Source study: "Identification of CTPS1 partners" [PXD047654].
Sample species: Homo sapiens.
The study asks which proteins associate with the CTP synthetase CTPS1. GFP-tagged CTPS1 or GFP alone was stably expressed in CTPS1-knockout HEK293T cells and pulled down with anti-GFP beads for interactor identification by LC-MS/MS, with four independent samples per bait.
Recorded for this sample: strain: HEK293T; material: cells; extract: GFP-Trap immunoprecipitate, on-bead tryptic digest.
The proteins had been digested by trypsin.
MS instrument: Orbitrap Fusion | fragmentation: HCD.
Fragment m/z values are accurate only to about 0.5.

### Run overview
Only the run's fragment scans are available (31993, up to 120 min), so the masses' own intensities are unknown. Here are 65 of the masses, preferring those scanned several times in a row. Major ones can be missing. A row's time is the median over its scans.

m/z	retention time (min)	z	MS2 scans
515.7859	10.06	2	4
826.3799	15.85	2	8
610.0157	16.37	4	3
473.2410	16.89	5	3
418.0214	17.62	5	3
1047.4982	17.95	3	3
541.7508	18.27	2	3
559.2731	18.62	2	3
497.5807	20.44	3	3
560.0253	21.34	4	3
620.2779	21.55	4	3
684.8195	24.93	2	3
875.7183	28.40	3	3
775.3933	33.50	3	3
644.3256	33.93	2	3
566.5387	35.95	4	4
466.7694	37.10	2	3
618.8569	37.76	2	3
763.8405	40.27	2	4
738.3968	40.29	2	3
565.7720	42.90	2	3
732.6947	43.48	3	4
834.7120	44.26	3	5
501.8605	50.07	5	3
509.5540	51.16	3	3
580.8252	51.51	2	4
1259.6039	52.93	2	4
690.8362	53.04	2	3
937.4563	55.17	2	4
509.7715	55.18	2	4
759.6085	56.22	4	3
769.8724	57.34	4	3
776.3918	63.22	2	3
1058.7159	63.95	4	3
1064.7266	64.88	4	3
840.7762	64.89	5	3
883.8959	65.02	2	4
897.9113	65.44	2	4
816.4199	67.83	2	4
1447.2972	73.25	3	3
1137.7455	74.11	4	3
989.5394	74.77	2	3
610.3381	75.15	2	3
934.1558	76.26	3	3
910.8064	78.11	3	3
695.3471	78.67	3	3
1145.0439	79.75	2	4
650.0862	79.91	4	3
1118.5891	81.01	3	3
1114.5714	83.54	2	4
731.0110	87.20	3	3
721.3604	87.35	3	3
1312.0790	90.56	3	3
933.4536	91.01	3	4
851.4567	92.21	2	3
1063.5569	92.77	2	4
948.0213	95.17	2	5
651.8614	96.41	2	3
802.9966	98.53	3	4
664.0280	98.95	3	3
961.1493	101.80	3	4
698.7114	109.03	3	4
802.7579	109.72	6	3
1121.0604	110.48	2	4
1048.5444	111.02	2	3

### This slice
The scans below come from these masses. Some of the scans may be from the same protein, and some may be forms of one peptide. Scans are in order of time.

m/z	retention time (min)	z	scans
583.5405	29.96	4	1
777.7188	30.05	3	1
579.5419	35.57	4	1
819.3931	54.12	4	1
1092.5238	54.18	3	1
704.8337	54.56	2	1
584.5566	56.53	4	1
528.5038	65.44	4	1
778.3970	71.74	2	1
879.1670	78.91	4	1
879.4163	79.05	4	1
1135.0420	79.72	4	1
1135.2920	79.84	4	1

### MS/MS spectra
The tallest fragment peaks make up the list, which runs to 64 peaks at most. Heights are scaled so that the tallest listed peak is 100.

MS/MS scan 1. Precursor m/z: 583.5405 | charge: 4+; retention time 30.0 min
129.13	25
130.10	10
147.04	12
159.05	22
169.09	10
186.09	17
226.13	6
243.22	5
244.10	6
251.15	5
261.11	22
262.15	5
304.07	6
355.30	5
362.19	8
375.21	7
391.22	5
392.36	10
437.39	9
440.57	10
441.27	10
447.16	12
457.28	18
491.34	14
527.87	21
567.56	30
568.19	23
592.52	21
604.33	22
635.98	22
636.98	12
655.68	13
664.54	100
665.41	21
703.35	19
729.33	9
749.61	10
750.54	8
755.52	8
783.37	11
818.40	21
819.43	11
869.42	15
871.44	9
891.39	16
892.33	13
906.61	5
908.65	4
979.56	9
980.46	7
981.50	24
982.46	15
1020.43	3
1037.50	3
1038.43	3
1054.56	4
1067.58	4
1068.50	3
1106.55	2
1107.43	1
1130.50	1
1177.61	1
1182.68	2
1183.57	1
Top hit: M[+15.9949]GWKEGEGLGSEGQGIKNPVNK [high, 98%]
Protein: SURP and G-patch domain-containing protein 1 (SUGP1, Q8IWZ8)
Annotation:
129.13	25	y1-H2O
130.10	10	n/a
147.04	12	y1
159.05	22	W immonium
169.09	10	n/a
186.09	17	n/a
226.13	6	n/a
243.22	5	y2-H2O
244.10	6	y2-NH3
251.15	5	n/a
261.11	22	y2
262.15	5	n/a
304.07	6	n/a
355.30	5	n/a
362.19	8	n/a
375.21	7	n/a
391.22	5	b3
392.36	10	n/a
437.39	9	n/a
440.57	10	n/a
441.27	10	n/a
447.16	12	n/a
457.28	18	y4
491.34	14	n/a
527.87	21	y10++
567.56	30	n/a
568.19	23	n/a
592.52	21	y11++
604.33	22	n/a
635.98	22	y12++
636.98	12	n/a
655.68	13	n/a
664.54	100	y13++
665.41	21	n/a
703.35	19	n/a
729.33	9	n/a
749.61	10	y15++
750.54	8	n/a
755.52	8	n/a
783.37	11	n/a
818.40	21	n/a
819.43	11	n/a
869.42	15	y8
871.44	9	n/a
891.39	16	b8
892.33	13	n/a
906.61	5	n/a
908.65	4	n/a
979.56	9	y9-H2O
980.46	7	n/a
981.50	24	n/a
982.46	15	n/a
1020.43	3	n/a
1037.50	3	y10-NH3
1038.43	3	n/a
1054.56	4	y10
1067.58	4	n/a
1068.50	3	n/a
1106.55	2	n/a
1107.43	1	n/a
1130.50	1	b11-H2O
1177.61	1	n/a
1182.68	2	n/a
1183.57	1	y11

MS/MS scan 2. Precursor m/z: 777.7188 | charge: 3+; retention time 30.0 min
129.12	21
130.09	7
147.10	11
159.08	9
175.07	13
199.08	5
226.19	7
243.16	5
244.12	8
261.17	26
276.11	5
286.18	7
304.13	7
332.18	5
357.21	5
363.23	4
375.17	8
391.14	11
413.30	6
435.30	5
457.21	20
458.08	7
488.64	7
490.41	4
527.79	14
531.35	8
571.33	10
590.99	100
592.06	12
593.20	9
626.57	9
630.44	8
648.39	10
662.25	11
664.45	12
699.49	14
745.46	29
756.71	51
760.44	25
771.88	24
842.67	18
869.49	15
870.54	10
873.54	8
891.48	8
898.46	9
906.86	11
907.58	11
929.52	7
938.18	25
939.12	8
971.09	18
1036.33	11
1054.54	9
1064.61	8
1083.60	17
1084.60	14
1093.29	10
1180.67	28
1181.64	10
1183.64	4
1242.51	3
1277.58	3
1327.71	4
Same neutral mass as scan 1, in a different charge state and at about the same time. Recurring here: that scan's y1, y2, y4, y8, y10, y10++, y11 and y13++.
Top hit: M[+15.9949]GWKEGEGLGSEGQGIKNPVNK [high, 98%]
Protein: SURP and G-patch domain-containing protein 1 (SUGP1, Q8IWZ8)
Annotation:
129.12	21	y1-H2O
130.09	7	n/a
147.10	11	y1
159.08	9	W immonium
175.07	13	n/a
199.08	5	n/a
226.19	7	n/a
243.16	5	y2-H2O
244.12	8	y2-NH3
261.17	26	y2
276.11	5	n/a
286.18	7	y5++
304.13	7	n/a
332.18	5	n/a
357.21	5	n/a
363.23	4	a3
375.17	8	n/a
391.14	11	b3
413.30	6	n/a
435.30	5	y8++
457.21	20	y4
458.08	7	y4 13C
488.64	7	n/a
490.41	4	n/a
527.79	14	y10++
531.35	8	b10++
571.33	10	y5
590.99	100	n/a
592.06	12	n/a
593.20	9	n/a
626.57	9	n/a
630.44	8	b12-H2O++
648.39	10	b5
662.25	11	n/a
664.45	12	y13++
699.49	14	y6
745.46	29	n/a
756.71	51	n/a
760.44	25	b15++
771.88	24	parent-H2O+++
842.67	18	y17++
869.49	15	y8
870.54	10	y8 13C
873.54	8	n/a
891.48	8	b8
898.46	9	n/a
906.86	11	y18++
907.58	11	n/a
929.52	7	n/a
938.18	25	b18++
939.12	8	n/a
971.09	18	y19++
1036.33	11	b20++
1054.54	9	y10
1064.61	8	n/a
1083.60	17	y21-H2O++
1084.60	14	n/a
1093.29	10	b21++
1180.67	28	n/a
1181.64	10	n/a
1183.64	4	y11
1242.51	3	n/a
1277.58	3	b12
1327.71	4	y13

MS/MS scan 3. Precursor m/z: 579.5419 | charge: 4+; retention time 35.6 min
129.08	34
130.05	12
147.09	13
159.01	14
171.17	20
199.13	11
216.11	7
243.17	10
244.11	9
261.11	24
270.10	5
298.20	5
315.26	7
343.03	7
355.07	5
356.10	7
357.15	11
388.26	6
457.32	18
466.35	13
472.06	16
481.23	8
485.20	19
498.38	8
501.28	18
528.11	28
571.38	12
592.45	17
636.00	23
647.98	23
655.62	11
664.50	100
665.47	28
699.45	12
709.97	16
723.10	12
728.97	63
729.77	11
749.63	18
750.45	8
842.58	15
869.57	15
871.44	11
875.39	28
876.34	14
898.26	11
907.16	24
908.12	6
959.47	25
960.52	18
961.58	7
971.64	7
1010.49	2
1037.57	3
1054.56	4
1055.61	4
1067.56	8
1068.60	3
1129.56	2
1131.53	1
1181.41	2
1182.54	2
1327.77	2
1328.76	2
Against scan 1, this peptide measures about 15.99 Da lighter. The peaks in common include that scan's y4, y8, y10, y10++, y11++, y12++, y13++ and y15++. Shifted by that mass: scan 1's b8 to 875.39.
Top hit: MGWKEGEGLGSEGQGIKNPVNK [high, 99%]
Protein: SURP and G-patch domain-containing protein 1 (SUGP1, Q8IWZ8)
Annotation:
129.08	34	y1-H2O
130.05	12	n/a
147.09	13	y1
159.01	14	W immonium
171.17	20	b2-H2O
199.13	11	n/a
216.11	7	n/a
243.17	10	n/a
244.11	9	n/a
261.11	24	y2
270.10	5	n/a
298.20	5	n/a
315.26	7	n/a
343.03	7	n/a
355.07	5	n/a
356.10	7	n/a
357.15	11	b3-H2O
388.26	6	n/a
457.32	18	y4
466.35	13	n/a
472.06	16	n/a
481.23	8	y14+++
485.20	19	b4-H2O
498.38	8	n/a
501.28	18	n/a
528.11	28	y10++
571.38	12	y5
592.45	17	y11++
636.00	23	y12++
647.98	23	y19+++
655.62	11	y13-H2O++
664.50	100	y13++
665.47	28	n/a
699.45	12	y6
709.97	16	y20+++
723.10	12	n/a
728.97	63	y21+++
729.77	11	n/a
749.63	18	y15++
750.45	8	n/a
842.58	15	y17++
869.57	15	y8
871.44	11	n/a
875.39	28	b8
876.34	14	b8 13C
898.26	11	n/a
907.16	24	y18++
908.12	6	n/a
959.47	25	n/a
960.52	18	n/a
961.58	7	n/a
971.64	7	n/a
1010.49	2	n/a
1037.57	3	y10-NH3
1054.56	4	y10
1055.61	4	n/a
1067.56	8	n/a
1068.60	3	n/a
1129.56	2	n/a
1131.53	1	n/a
1181.41	2	n/a
1182.54	2	n/a
1327.77	2	y13
1328.76	2	y13 13C

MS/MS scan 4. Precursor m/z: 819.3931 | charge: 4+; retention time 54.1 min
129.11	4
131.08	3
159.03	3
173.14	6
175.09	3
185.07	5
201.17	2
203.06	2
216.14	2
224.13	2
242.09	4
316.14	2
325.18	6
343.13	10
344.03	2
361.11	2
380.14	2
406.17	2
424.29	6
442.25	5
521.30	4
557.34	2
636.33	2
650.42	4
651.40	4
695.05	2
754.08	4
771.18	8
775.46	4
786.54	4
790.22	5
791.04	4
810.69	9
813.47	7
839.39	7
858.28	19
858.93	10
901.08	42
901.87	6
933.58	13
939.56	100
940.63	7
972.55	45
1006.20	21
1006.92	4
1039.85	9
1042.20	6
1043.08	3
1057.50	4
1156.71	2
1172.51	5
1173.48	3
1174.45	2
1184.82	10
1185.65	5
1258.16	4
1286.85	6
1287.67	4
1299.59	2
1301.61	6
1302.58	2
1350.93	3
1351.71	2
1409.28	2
Top hit: GTTTVDGAGFGIDRPAELSKEDDEYEAFRK [high, 99%]
Protein: SURP and G-patch domain-containing protein 1 (SUGP1, Q8IWZ8)
Annotation:
129.11	4	y1-H2O
131.08	3	a2
159.03	3	b2
173.14	6	n/a
175.09	3	n/a
185.07	5	n/a
201.17	2	n/a
203.06	2	n/a
216.14	2	n/a
224.13	2	n/a
242.09	4	b3-H2O
316.14	2	n/a
325.18	6	n/a
343.13	10	b4-H2O
344.03	2	n/a
361.11	2	b4
380.14	2	n/a
406.17	2	n/a
424.29	6	n/a
442.25	5	b5-H2O
521.30	4	y4
557.34	2	n/a
636.33	2	n/a
650.42	4	y5
651.40	4	n/a
695.05	2	n/a
754.08	4	n/a
771.18	8	n/a
775.46	4	n/a
786.54	4	n/a
790.22	5	n/a
791.04	4	n/a
810.69	9	n/a
813.47	7	y6
839.39	7	n/a
858.28	19	y22+++
858.93	10	n/a
901.08	42	y24+++
901.87	6	n/a
933.58	13	y25-H2O+++ or y25-NH3+++
939.56	100	y25+++
940.63	7	n/a
972.55	45	y26+++
1006.20	21	y27+++
1006.92	4	n/a
1039.85	9	y28+++
1042.20	6	y17++
1043.08	3	n/a
1057.50	4	y8
1156.71	2	n/a
1172.51	5	y9
1173.48	3	y9 13C
1174.45	2	n/a
1184.82	10	y20++
1185.65	5	n/a
1258.16	4	y21++
1286.85	6	y22++
1287.67	4	n/a
1299.59	2	n/a
1301.61	6	y10
1302.58	2	y10 13C
1350.93	3	y24++
1351.71	2	n/a
1409.28	2	n/a

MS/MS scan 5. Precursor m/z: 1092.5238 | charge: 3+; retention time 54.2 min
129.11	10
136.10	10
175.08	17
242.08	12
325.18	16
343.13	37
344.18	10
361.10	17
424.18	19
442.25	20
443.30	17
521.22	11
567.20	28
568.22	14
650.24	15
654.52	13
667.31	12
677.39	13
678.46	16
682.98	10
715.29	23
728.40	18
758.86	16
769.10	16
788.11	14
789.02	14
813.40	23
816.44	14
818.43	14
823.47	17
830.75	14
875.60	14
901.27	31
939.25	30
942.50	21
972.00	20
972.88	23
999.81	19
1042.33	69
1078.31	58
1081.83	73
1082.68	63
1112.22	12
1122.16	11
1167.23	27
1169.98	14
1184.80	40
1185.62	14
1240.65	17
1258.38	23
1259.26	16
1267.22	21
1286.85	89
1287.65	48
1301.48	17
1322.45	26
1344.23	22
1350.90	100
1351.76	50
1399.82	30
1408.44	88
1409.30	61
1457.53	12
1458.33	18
Top hit: GTTTVDGAGFGIDRPAELSKEDDEYEAFRK picked at isotope +1 [high, 99%]
Protein: SURP and G-patch domain-containing protein 1 (SUGP1, Q8IWZ8)
Annotation:
129.11	10	y1-H2O
136.10	10	Y immonium
175.08	17	n/a
242.08	12	b3-H2O
325.18	16	n/a
343.13	37	b4-H2O
344.18	10	n/a
361.10	17	b4
424.18	19	n/a
442.25	20	b5-H2O
443.30	17	n/a
521.22	11	y4
567.20	28	n/a
568.22	14	n/a
650.24	15	y5
654.52	13	n/a
667.31	12	n/a
677.39	13	n/a
678.46	16	n/a
682.98	10	n/a
715.29	23	n/a
728.40	18	n/a
758.86	16	b16++ or y12++
769.10	16	n/a
788.11	14	n/a
789.02	14	n/a
813.40	23	y6
816.44	14	n/a
818.43	14	n/a
823.47	17	b17++
830.75	14	n/a
875.60	14	n/a
901.27	31	n/a
939.25	30	y25+++
942.50	21	y7
972.00	20	n/a
972.88	23	n/a
999.81	19	n/a
1042.33	69	y17++
1078.31	58	n/a
1081.83	73	n/a
1082.68	63	n/a
1112.22	12	n/a
1122.16	11	n/a
1167.23	27	b23++
1169.98	14	n/a
1184.80	40	y20++
1185.62	14	n/a
1240.65	17	n/a
1258.38	23	y21++
1259.26	16	n/a
1267.22	21	n/a
1286.85	89	y22++
1287.65	48	n/a
1301.48	17	y10
1322.45	26	y23++
1344.23	22	n/a
1350.90	100	y24++
1351.76	50	n/a
1399.82	30	n/a
1408.44	88	y25++
1409.30	61	n/a
1457.53	12	y26++
1458.33	18	n/a

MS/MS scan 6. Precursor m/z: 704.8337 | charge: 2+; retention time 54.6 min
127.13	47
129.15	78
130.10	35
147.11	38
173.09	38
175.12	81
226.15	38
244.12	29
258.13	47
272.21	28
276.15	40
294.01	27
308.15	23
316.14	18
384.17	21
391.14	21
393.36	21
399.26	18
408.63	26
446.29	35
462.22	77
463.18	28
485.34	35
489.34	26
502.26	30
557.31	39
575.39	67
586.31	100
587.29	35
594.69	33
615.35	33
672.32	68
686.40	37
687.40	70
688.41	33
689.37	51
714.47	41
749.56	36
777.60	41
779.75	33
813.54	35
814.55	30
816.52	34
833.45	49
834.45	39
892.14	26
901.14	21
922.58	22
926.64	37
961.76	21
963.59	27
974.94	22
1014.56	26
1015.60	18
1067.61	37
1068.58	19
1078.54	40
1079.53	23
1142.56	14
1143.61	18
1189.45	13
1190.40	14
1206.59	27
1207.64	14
Top hit: AMQDM[+15.9949]QLLWEK [high, 99%]
Protein: SURP and G-patch domain-containing protein 1 (SUGP1, Q8IWZ8)
Annotation:
127.13	47	n/a
129.15	78	y1-H2O
130.10	35	n/a
147.11	38	y1
173.09	38	n/a
175.12	81	a2
226.15	38	n/a
244.12	29	n/a
258.13	47	n/a
272.21	28	n/a
276.15	40	y2
294.01	27	n/a
308.15	23	n/a
316.14	18	n/a
384.17	21	n/a
391.14	21	n/a
393.36	21	n/a
399.26	18	n/a
408.63	26	n/a
446.29	35	b4
462.22	77	y3
463.18	28	y3 13C
485.34	35	n/a
489.34	26	n/a
502.26	30	n/a
557.31	39	n/a
575.39	67	y4
586.31	100	n/a
587.29	35	n/a
594.69	33	n/a
615.35	33	n/a
672.32	68	n/a
686.40	37	n/a
687.40	70	n/a
688.41	33	y5
689.37	51	n/a
714.47	41	n/a
749.56	36	n/a
777.60	41	n/a
779.75	33	n/a
813.54	35	n/a
814.55	30	n/a
816.52	34	y6
833.45	49	n/a
834.45	39	n/a
892.14	26	n/a
901.14	21	n/a
922.58	22	n/a
926.64	37	n/a
961.76	21	n/a
963.59	27	y7
974.94	22	n/a
1014.56	26	n/a
1015.60	18	n/a
1067.61	37	n/a
1068.58	19	n/a
1078.54	40	y8
1079.53	23	y8 13C
1142.56	14	n/a
1143.61	18	n/a
1189.45	13	n/a
1190.40	14	n/a
1206.59	27	y9
1207.64	14	y9 13C

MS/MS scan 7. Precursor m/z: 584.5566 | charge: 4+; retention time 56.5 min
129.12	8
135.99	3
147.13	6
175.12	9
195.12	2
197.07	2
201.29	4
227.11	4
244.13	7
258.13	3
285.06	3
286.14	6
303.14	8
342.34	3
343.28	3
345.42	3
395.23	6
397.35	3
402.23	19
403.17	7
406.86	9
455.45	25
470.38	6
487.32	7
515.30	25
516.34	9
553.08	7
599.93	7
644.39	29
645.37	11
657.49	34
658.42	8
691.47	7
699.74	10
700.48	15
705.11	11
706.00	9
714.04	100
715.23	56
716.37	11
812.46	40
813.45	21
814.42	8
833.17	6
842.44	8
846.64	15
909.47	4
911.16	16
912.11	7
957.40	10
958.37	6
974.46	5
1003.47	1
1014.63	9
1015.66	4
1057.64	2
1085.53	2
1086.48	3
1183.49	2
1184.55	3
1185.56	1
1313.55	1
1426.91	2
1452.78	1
Top hit: SRWGPEEDKVELPPAELVQR [high, 99%]
Protein: SURP and G-patch domain-containing protein 1 (SUGP1, Q8IWZ8)
Annotation:
129.12	8	n/a
135.99	3	n/a
147.13	6	n/a
175.12	9	y1
195.12	2	n/a
197.07	2	n/a
201.29	4	n/a
227.11	4	b2-NH3
244.13	7	b2
258.13	3	y4++
285.06	3	y2-H2O
286.14	6	y2-NH3
303.14	8	y2
342.34	3	n/a
343.28	3	n/a
345.42	3	n/a
395.23	6	n/a
397.35	3	n/a
402.23	19	y3
403.17	7	y3 13C
406.86	9	y7++
455.45	25	y8++
470.38	6	n/a
487.32	7	b4
515.30	25	y4
516.34	9	y4 13C
553.08	7	n/a
599.93	7	n/a
644.39	29	y5
645.37	11	y5 13C
657.49	34	b11++
658.42	8	n/a
691.47	7	n/a
699.74	10	n/a
700.48	15	n/a
705.11	11	b12-H2O++
706.00	9	n/a
714.04	100	b12++
715.23	56	n/a
716.37	11	n/a
812.46	40	y7
813.45	21	y7 13C
814.42	8	n/a
833.17	6	n/a
842.44	8	b7
846.64	15	b15++
909.47	4	y8
911.16	16	b16++
912.11	7	n/a
957.40	10	b8
958.37	6	b8 13C
974.46	5	n/a
1003.47	1	n/a
1014.63	9	n/a
1015.66	4	n/a
1057.64	2	n/a
1085.53	2	b9
1086.48	3	n/a
1183.49	2	n/a
1184.55	3	b10
1185.56	1	b10 13C
1313.55	1	b11
1426.91	2	n/a
1452.78	1	n/a

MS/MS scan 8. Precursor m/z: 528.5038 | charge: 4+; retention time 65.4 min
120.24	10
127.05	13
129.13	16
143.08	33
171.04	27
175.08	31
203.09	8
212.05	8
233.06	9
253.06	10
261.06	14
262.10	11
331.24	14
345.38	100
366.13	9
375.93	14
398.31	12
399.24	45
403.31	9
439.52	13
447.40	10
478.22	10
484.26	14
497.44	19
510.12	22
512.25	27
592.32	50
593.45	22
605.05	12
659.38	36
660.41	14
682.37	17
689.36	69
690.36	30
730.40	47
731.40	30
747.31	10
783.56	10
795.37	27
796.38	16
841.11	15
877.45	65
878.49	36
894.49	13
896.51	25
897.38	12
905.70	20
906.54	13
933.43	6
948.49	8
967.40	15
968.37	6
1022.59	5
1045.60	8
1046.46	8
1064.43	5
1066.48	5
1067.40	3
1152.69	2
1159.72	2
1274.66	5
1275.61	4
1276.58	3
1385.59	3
Top hit: VAMEDYKDNPAFAFLHDK [high, 99%]
Protein: SURP and G-patch domain-containing protein 1 (SUGP1, Q8IWZ8)
Annotation:
120.24	10	n/a
127.05	13	n/a
129.13	16	y1-H2O
143.08	33	a2
171.04	27	b2
175.08	31	n/a
203.09	8	n/a
212.05	8	n/a
233.06	9	n/a
253.06	10	n/a
261.06	14	n/a
262.10	11	y2
331.24	14	n/a
345.38	100	n/a
366.13	9	n/a
375.93	14	n/a
398.31	12	n/a
399.24	45	y3
403.31	9	n/a
439.52	13	y7++
447.40	10	n/a
478.22	10	n/a
484.26	14	n/a
497.44	19	n/a
510.12	22	n/a
512.25	27	y4
592.32	50	n/a
593.45	22	n/a
605.05	12	n/a
659.38	36	y5
660.41	14	y5 13C
682.37	17	b12-H2O++
689.36	69	n/a
690.36	30	n/a
730.40	47	y6
731.40	30	n/a
747.31	10	n/a
783.56	10	y13++
795.37	27	n/a
796.38	16	n/a
841.11	15	y14++
877.45	65	y7
878.49	36	y7 13C
894.49	13	n/a
896.51	25	y15-H2O++
897.38	12	n/a
905.70	20	y15++
906.54	13	n/a
933.43	6	n/a
948.49	8	y8
967.40	15	n/a
968.37	6	n/a
1022.59	5	n/a
1045.60	8	y9
1046.46	8	n/a
1064.43	5	n/a
1066.48	5	b9
1067.40	3	b9 13C
1152.69	2	n/a
1159.72	2	y10
1274.66	5	y11
1275.61	4	y11 13C
1276.58	3	n/a
1385.59	3	y12-NH3

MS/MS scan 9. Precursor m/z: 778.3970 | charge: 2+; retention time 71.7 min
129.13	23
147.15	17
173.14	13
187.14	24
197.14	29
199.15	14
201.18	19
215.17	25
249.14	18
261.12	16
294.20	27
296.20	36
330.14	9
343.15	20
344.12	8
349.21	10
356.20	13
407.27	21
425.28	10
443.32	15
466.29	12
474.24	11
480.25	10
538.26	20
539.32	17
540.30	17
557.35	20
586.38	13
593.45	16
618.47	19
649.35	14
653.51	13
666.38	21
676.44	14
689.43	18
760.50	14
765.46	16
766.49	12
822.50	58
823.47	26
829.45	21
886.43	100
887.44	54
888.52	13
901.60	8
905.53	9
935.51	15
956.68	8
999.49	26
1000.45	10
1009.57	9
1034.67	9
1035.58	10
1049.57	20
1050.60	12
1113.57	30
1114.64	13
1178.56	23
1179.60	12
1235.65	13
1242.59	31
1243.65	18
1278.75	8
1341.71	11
Top hit: LTVENIGYQMLM[+15.9949]K [high, 98%]
Protein: SURP and G-patch domain-containing protein 1 (SUGP1, Q8IWZ8)
Annotation:
129.13	23	y1-H2O
147.15	17	y1
173.14	13	n/a
187.14	24	a2
197.14	29	b2-H2O
199.15	14	n/a
201.18	19	n/a
215.17	25	b2
249.14	18	n/a
261.12	16	n/a
294.20	27	y2
296.20	36	b3-H2O
330.14	9	n/a
343.15	20	n/a
344.12	8	n/a
349.21	10	n/a
356.20	13	n/a
407.27	21	y3
425.28	10	b4-H2O
443.32	15	b4
466.29	12	n/a
474.24	11	n/a
480.25	10	n/a
538.26	20	y4
539.32	17	n/a
540.30	17	b5-NH3
557.35	20	b5
586.38	13	n/a
593.45	16	n/a
618.47	19	n/a
649.35	14	y5-NH3
653.51	13	n/a
666.38	21	y5
676.44	14	n/a
689.43	18	n/a
760.50	14	n/a
765.46	16	n/a
766.49	12	n/a
822.50	58	n/a
823.47	26	n/a
829.45	21	y6
886.43	100	y7
887.44	54	y7 13C
888.52	13	n/a
901.60	8	n/a
905.53	9	n/a
935.51	15	n/a
956.68	8	n/a
999.49	26	y8
1000.45	10	y8 13C
1009.57	9	n/a
1034.67	9	n/a
1035.58	10	n/a
1049.57	20	n/a
1050.60	12	n/a
1113.57	30	y9
1114.64	13	y9 13C
1178.56	23	n/a
1179.60	12	n/a
1235.65	13	n/a
1242.59	31	y10
1243.65	18	y10 13C
1278.75	8	n/a
1341.71	11	y11

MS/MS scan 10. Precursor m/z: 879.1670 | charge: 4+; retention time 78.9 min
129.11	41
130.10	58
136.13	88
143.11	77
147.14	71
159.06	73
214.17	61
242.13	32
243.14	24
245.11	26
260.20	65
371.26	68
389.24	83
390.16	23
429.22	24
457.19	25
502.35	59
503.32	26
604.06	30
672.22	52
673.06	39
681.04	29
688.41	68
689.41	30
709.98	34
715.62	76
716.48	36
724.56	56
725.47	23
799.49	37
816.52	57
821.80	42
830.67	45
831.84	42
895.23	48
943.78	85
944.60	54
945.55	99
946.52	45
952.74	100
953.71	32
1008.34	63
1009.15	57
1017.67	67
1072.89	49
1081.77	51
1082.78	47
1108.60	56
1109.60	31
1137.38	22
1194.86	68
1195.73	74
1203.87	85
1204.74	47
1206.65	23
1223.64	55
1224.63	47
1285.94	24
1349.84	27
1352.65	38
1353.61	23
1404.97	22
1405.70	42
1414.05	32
Top hit: QLPVAHRPSVFQSPDEDEEEDYEQWLEIK [high, 98%]
Protein: SURP and G-patch domain-containing protein 1 (SUGP1, Q8IWZ8)
Annotation:
129.11	41	y1-H2O
130.10	58	n/a
136.13	88	Y immonium
143.11	77	n/a
147.14	71	y1
159.06	73	W immonium
214.17	61	a2
242.13	32	b2 or y2-H2O
243.14	24	n/a
245.11	26	n/a
260.20	65	y2
371.26	68	n/a
389.24	83	y3
390.16	23	y3 13C
429.22	24	n/a
457.19	25	n/a
502.35	59	y4
503.32	26	y4 13C
604.06	30	n/a
672.22	52	n/a
673.06	39	n/a
681.04	29	b12++
688.41	68	y5
689.41	30	y5 13C
709.98	34	n/a
715.62	76	n/a
716.48	36	n/a
724.56	56	b13++
725.47	23	n/a
799.49	37	n/a
816.52	57	y6
821.80	42	n/a
830.67	45	b15++
831.84	42	n/a
895.23	48	b16++
943.78	85	n/a
944.60	54	n/a
945.55	99	y7
946.52	45	y7 13C
952.74	100	b17++
953.71	32	n/a
1008.34	63	n/a
1009.15	57	n/a
1017.67	67	n/a
1072.89	49	n/a
1081.77	51	b19++
1082.78	47	n/a
1108.60	56	y8
1109.60	31	y8 13C
1137.38	22	b20-H2O++ or b20-NH3++
1194.86	68	n/a
1195.73	74	n/a
1203.87	85	b21++
1204.74	47	n/a
1206.65	23	n/a
1223.64	55	y9
1224.63	47	y9 13C
1285.94	24	n/a
1349.84	27	b23++
1352.65	38	y10
1353.61	23	y10 13C
1404.97	22	b24-H2O++ or b24-NH3++
1405.70	42	n/a
1414.05	32	b24++

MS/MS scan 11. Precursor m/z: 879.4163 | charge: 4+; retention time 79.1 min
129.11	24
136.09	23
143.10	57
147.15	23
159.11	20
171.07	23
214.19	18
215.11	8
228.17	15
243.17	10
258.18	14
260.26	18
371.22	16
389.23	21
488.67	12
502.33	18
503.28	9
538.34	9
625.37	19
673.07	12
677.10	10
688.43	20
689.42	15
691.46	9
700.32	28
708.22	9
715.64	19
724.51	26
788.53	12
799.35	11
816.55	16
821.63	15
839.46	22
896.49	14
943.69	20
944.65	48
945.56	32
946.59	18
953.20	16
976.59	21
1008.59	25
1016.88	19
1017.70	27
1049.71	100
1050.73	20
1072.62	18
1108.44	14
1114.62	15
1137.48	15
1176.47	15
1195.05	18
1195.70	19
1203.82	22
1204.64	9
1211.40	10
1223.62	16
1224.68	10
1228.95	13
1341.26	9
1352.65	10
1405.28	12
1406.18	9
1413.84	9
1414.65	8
Top hit: QLPVAHRPSVFQSPDEDEEEDYEQWLEIK picked at isotope +1 [low, 60%]; else Q[+0.9840]LPVAHRPSVFQSPDEDEEEDYEQWLEIK [very low, 30%]
Protein: SURP and G-patch domain-containing protein 1 (SUGP1, Q8IWZ8)
Annotation (first sequence):
129.11	24	y1-H2O
136.09	23	Y immonium
143.10	57	n/a
147.15	23	y1
159.11	20	W immonium
171.07	23	n/a
214.19	18	a2
215.11	8	n/a
228.17	15	n/a
243.17	10	y2-NH3
258.18	14	n/a
260.26	18	y2
371.22	16	y3-H2O
389.23	21	y3
488.67	12	n/a
502.33	18	y4
503.28	9	n/a
538.34	9	n/a
625.37	19	n/a
673.07	12	n/a
677.10	10	n/a
688.43	20	y5
689.42	15	n/a
691.46	9	n/a
700.32	28	n/a
708.22	9	n/a
715.64	19	n/a
724.51	26	b13++
788.53	12	n/a
799.35	11	n/a
816.55	16	y6
821.63	15	b15-H2O++
839.46	22	n/a
896.49	14	n/a
943.69	20	b17-H2O++
944.65	48	n/a
945.56	32	y7
946.59	18	y7 13C
953.20	16	n/a
976.59	21	y15-H2O++
1008.59	25	n/a
1016.88	19	b18++
1017.70	27	n/a
1049.71	100	n/a
1050.73	20	n/a
1072.62	18	b19-H2O++
1108.44	14	n/a
1114.62	15	n/a
1137.48	15	n/a
1176.47	15	n/a
1195.05	18	n/a
1195.70	19	n/a
1203.82	22	b21++
1204.64	9	n/a
1211.40	10	n/a
1223.62	16	y9
1224.68	10	y9 13C
1228.95	13	n/a
1341.26	9	n/a
1352.65	10	y10
1405.28	12	n/a
1406.18	9	n/a
1413.84	9	b24++
1414.65	8	n/a

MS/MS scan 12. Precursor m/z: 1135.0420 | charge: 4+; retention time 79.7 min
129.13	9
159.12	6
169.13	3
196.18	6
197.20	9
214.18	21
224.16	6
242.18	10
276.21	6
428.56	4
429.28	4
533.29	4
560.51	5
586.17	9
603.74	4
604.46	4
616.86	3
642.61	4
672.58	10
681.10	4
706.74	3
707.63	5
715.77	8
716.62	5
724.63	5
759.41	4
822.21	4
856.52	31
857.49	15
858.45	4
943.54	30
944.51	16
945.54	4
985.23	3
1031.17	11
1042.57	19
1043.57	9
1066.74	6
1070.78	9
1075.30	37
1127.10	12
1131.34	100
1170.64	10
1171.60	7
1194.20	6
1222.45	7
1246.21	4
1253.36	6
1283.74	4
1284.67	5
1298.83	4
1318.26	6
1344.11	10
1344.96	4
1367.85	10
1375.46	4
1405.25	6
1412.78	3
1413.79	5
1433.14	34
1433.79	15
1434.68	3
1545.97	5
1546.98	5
Relative to scan 10, this peptide measures about 1023.50 Da heavier. The peaks in common include that scan's b12++, b13++ and b24++. Shifted by that mass: scan 10's y1 to 1170.64 (y11 here), y2 to 1283.74 (y12 here), y3 to 1412.78 (y13 here).
Top hit: QLPVAHRPSVFQSPDEDEEEDYEQWLEIKVSPPEGAETR [high, 99%]
Protein: SURP and G-patch domain-containing protein 1 (SUGP1, Q8IWZ8)
Annotation:
129.13	9	n/a
159.12	6	W immonium
169.13	3	n/a
196.18	6	n/a
197.20	9	n/a
214.18	21	a2
224.16	6	b2-H2O
242.18	10	b2
276.21	6	y2
428.56	4	n/a
429.28	4	n/a
533.29	4	y5
560.51	5	n/a
586.17	9	y11++
603.74	4	n/a
604.46	4	n/a
616.86	3	b11++
642.61	4	y12++
672.58	10	n/a
681.10	4	b12++
706.74	3	n/a
707.63	5	n/a
715.77	8	n/a
716.62	5	n/a
724.63	5	b13++
759.41	4	y7
822.21	4	n/a
856.52	31	y8
857.49	15	y8 13C
858.45	4	n/a
943.54	30	y9
944.51	16	y9 13C
945.54	4	n/a
985.23	3	y17++
1031.17	11	y26+++
1042.57	19	y10
1043.57	9	y10 13C
1066.74	6	y18++
1070.78	9	n/a
1075.30	37	n/a
1127.10	12	n/a
1131.34	100	n/a
1170.64	10	y11
1171.60	7	y11 13C
1194.20	6	n/a
1222.45	7	n/a
1246.21	4	n/a
1253.36	6	y21++
1283.74	4	y12
1284.67	5	n/a
1298.83	4	n/a
1318.26	6	n/a
1344.11	10	y34+++
1344.96	4	n/a
1367.85	10	n/a
1375.46	4	y23++
1405.25	6	n/a
1412.78	3	y13
1413.79	5	b24++
1433.14	34	y37+++
1433.79	15	n/a
1434.68	3	n/a
1545.97	5	y26++
1546.98	5	n/a

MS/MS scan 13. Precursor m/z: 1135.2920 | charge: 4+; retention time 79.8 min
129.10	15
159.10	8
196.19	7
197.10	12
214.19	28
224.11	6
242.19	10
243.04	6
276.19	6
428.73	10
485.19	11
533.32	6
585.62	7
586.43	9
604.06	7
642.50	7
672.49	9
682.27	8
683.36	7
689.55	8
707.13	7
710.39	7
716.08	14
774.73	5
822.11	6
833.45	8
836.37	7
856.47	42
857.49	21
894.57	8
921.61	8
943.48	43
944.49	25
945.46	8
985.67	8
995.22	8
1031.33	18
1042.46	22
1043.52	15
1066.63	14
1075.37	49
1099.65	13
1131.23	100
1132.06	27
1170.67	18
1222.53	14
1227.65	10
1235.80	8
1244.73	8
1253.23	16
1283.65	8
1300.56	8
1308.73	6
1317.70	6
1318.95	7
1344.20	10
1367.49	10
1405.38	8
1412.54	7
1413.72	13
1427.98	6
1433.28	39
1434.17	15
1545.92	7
Top hit: QLPVAHRPSVFQSPDEDEEEDYEQWLEIKVSPPEGAETR picked at isotope +1 [fairly high, 90%]
Protein: SURP and G-patch domain-containing protein 1 (SUGP1, Q8IWZ8)
Annotation:
129.10	15	n/a
159.10	8	W immonium
196.19	7	n/a
197.10	12	n/a
214.19	28	a2
224.11	6	b2-H2O
242.19	10	b2
243.04	6	n/a
276.19	6	y2
428.73	10	y8++
485.19	11	n/a
533.32	6	y5
585.62	7	n/a
586.43	9	n/a
604.06	7	n/a
642.50	7	y12++
672.49	9	n/a
682.27	8	n/a
683.36	7	n/a
689.55	8	n/a
707.13	7	y13++
710.39	7	n/a
716.08	14	n/a
774.73	5	n/a
822.11	6	n/a
833.45	8	n/a
836.37	7	n/a
856.47	42	y8
857.49	21	y8 13C
894.57	8	n/a
921.61	8	n/a
943.48	43	y9
944.49	25	y9 13C
945.46	8	n/a
985.67	8	n/a
995.22	8	n/a
1031.33	18	n/a
1042.46	22	y10
1043.52	15	y10 13C
1066.63	14	y18++
1075.37	49	n/a
1099.65	13	n/a
1131.23	100	n/a
1132.06	27	n/a
1170.67	18	y11
1222.53	14	n/a
1227.65	10	n/a
1235.80	8	n/a
1244.73	8	n/a
1253.23	16	y21++
1283.65	8	y12
1300.56	8	n/a
1308.73	6	y22-H2O++
1317.70	6	y22++
1318.95	7	n/a
1344.20	10	n/a
1367.49	10	y35+++
1405.38	8	n/a
1412.54	7	n/a
1413.72	13	b24++
1427.98	6	n/a
1433.28	39	n/a
1434.17	15	n/a
1545.92	7	y26++

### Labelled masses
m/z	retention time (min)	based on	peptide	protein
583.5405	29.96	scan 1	M[+15.9949]GWKEGEGLGSEGQGIKNPVNK	SUGP1
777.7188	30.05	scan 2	M[+15.9949]GWKEGEGLGSEGQGIKNPVNK	SUGP1
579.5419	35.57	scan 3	MGWKEGEGLGSEGQGIKNPVNK	SUGP1
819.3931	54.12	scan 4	GTTTVDGAGFGIDRPAELSKEDDEYEAFRK	SUGP1
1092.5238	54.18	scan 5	GTTTVDGAGFGIDRPAELSKEDDEYEAFRK picked at isotope +1	SUGP1
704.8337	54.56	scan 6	AMQDM[+15.9949]QLLWEK	SUGP1
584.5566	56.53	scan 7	SRWGPEEDKVELPPAELVQR	SUGP1
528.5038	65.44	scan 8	VAMEDYKDNPAFAFLHDK	SUGP1
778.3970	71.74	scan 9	LTVENIGYQMLM[+15.9949]K	SUGP1
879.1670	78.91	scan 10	QLPVAHRPSVFQSPDEDEEEDYEQWLEIK	SUGP1
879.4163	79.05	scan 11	QLPVAHRPSVFQSPDEDEEEDYEQWLEIK picked at isotope +1 (modification uncertain)	SUGP1
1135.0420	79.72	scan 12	QLPVAHRPSVFQSPDEDEEEDYEQWLEIKVSPPEGAETR	SUGP1
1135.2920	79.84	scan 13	QLPVAHRPSVFQSPDEDEEEDYEQWLEIKVSPPEGAETR picked at isotope +1	SUGP1

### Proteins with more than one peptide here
- Scans 1, 2, 3, 4, 5, 6, 7, 8, 9, 10, 11, 12 and 13: 8 peptides of SURP and G-patch domain-containing protein 1 (SUGP1, Q8IWZ8). These scans cover residues 151-189, 209-226, 385-404, 464-474 and 560-624 of its 645 residues.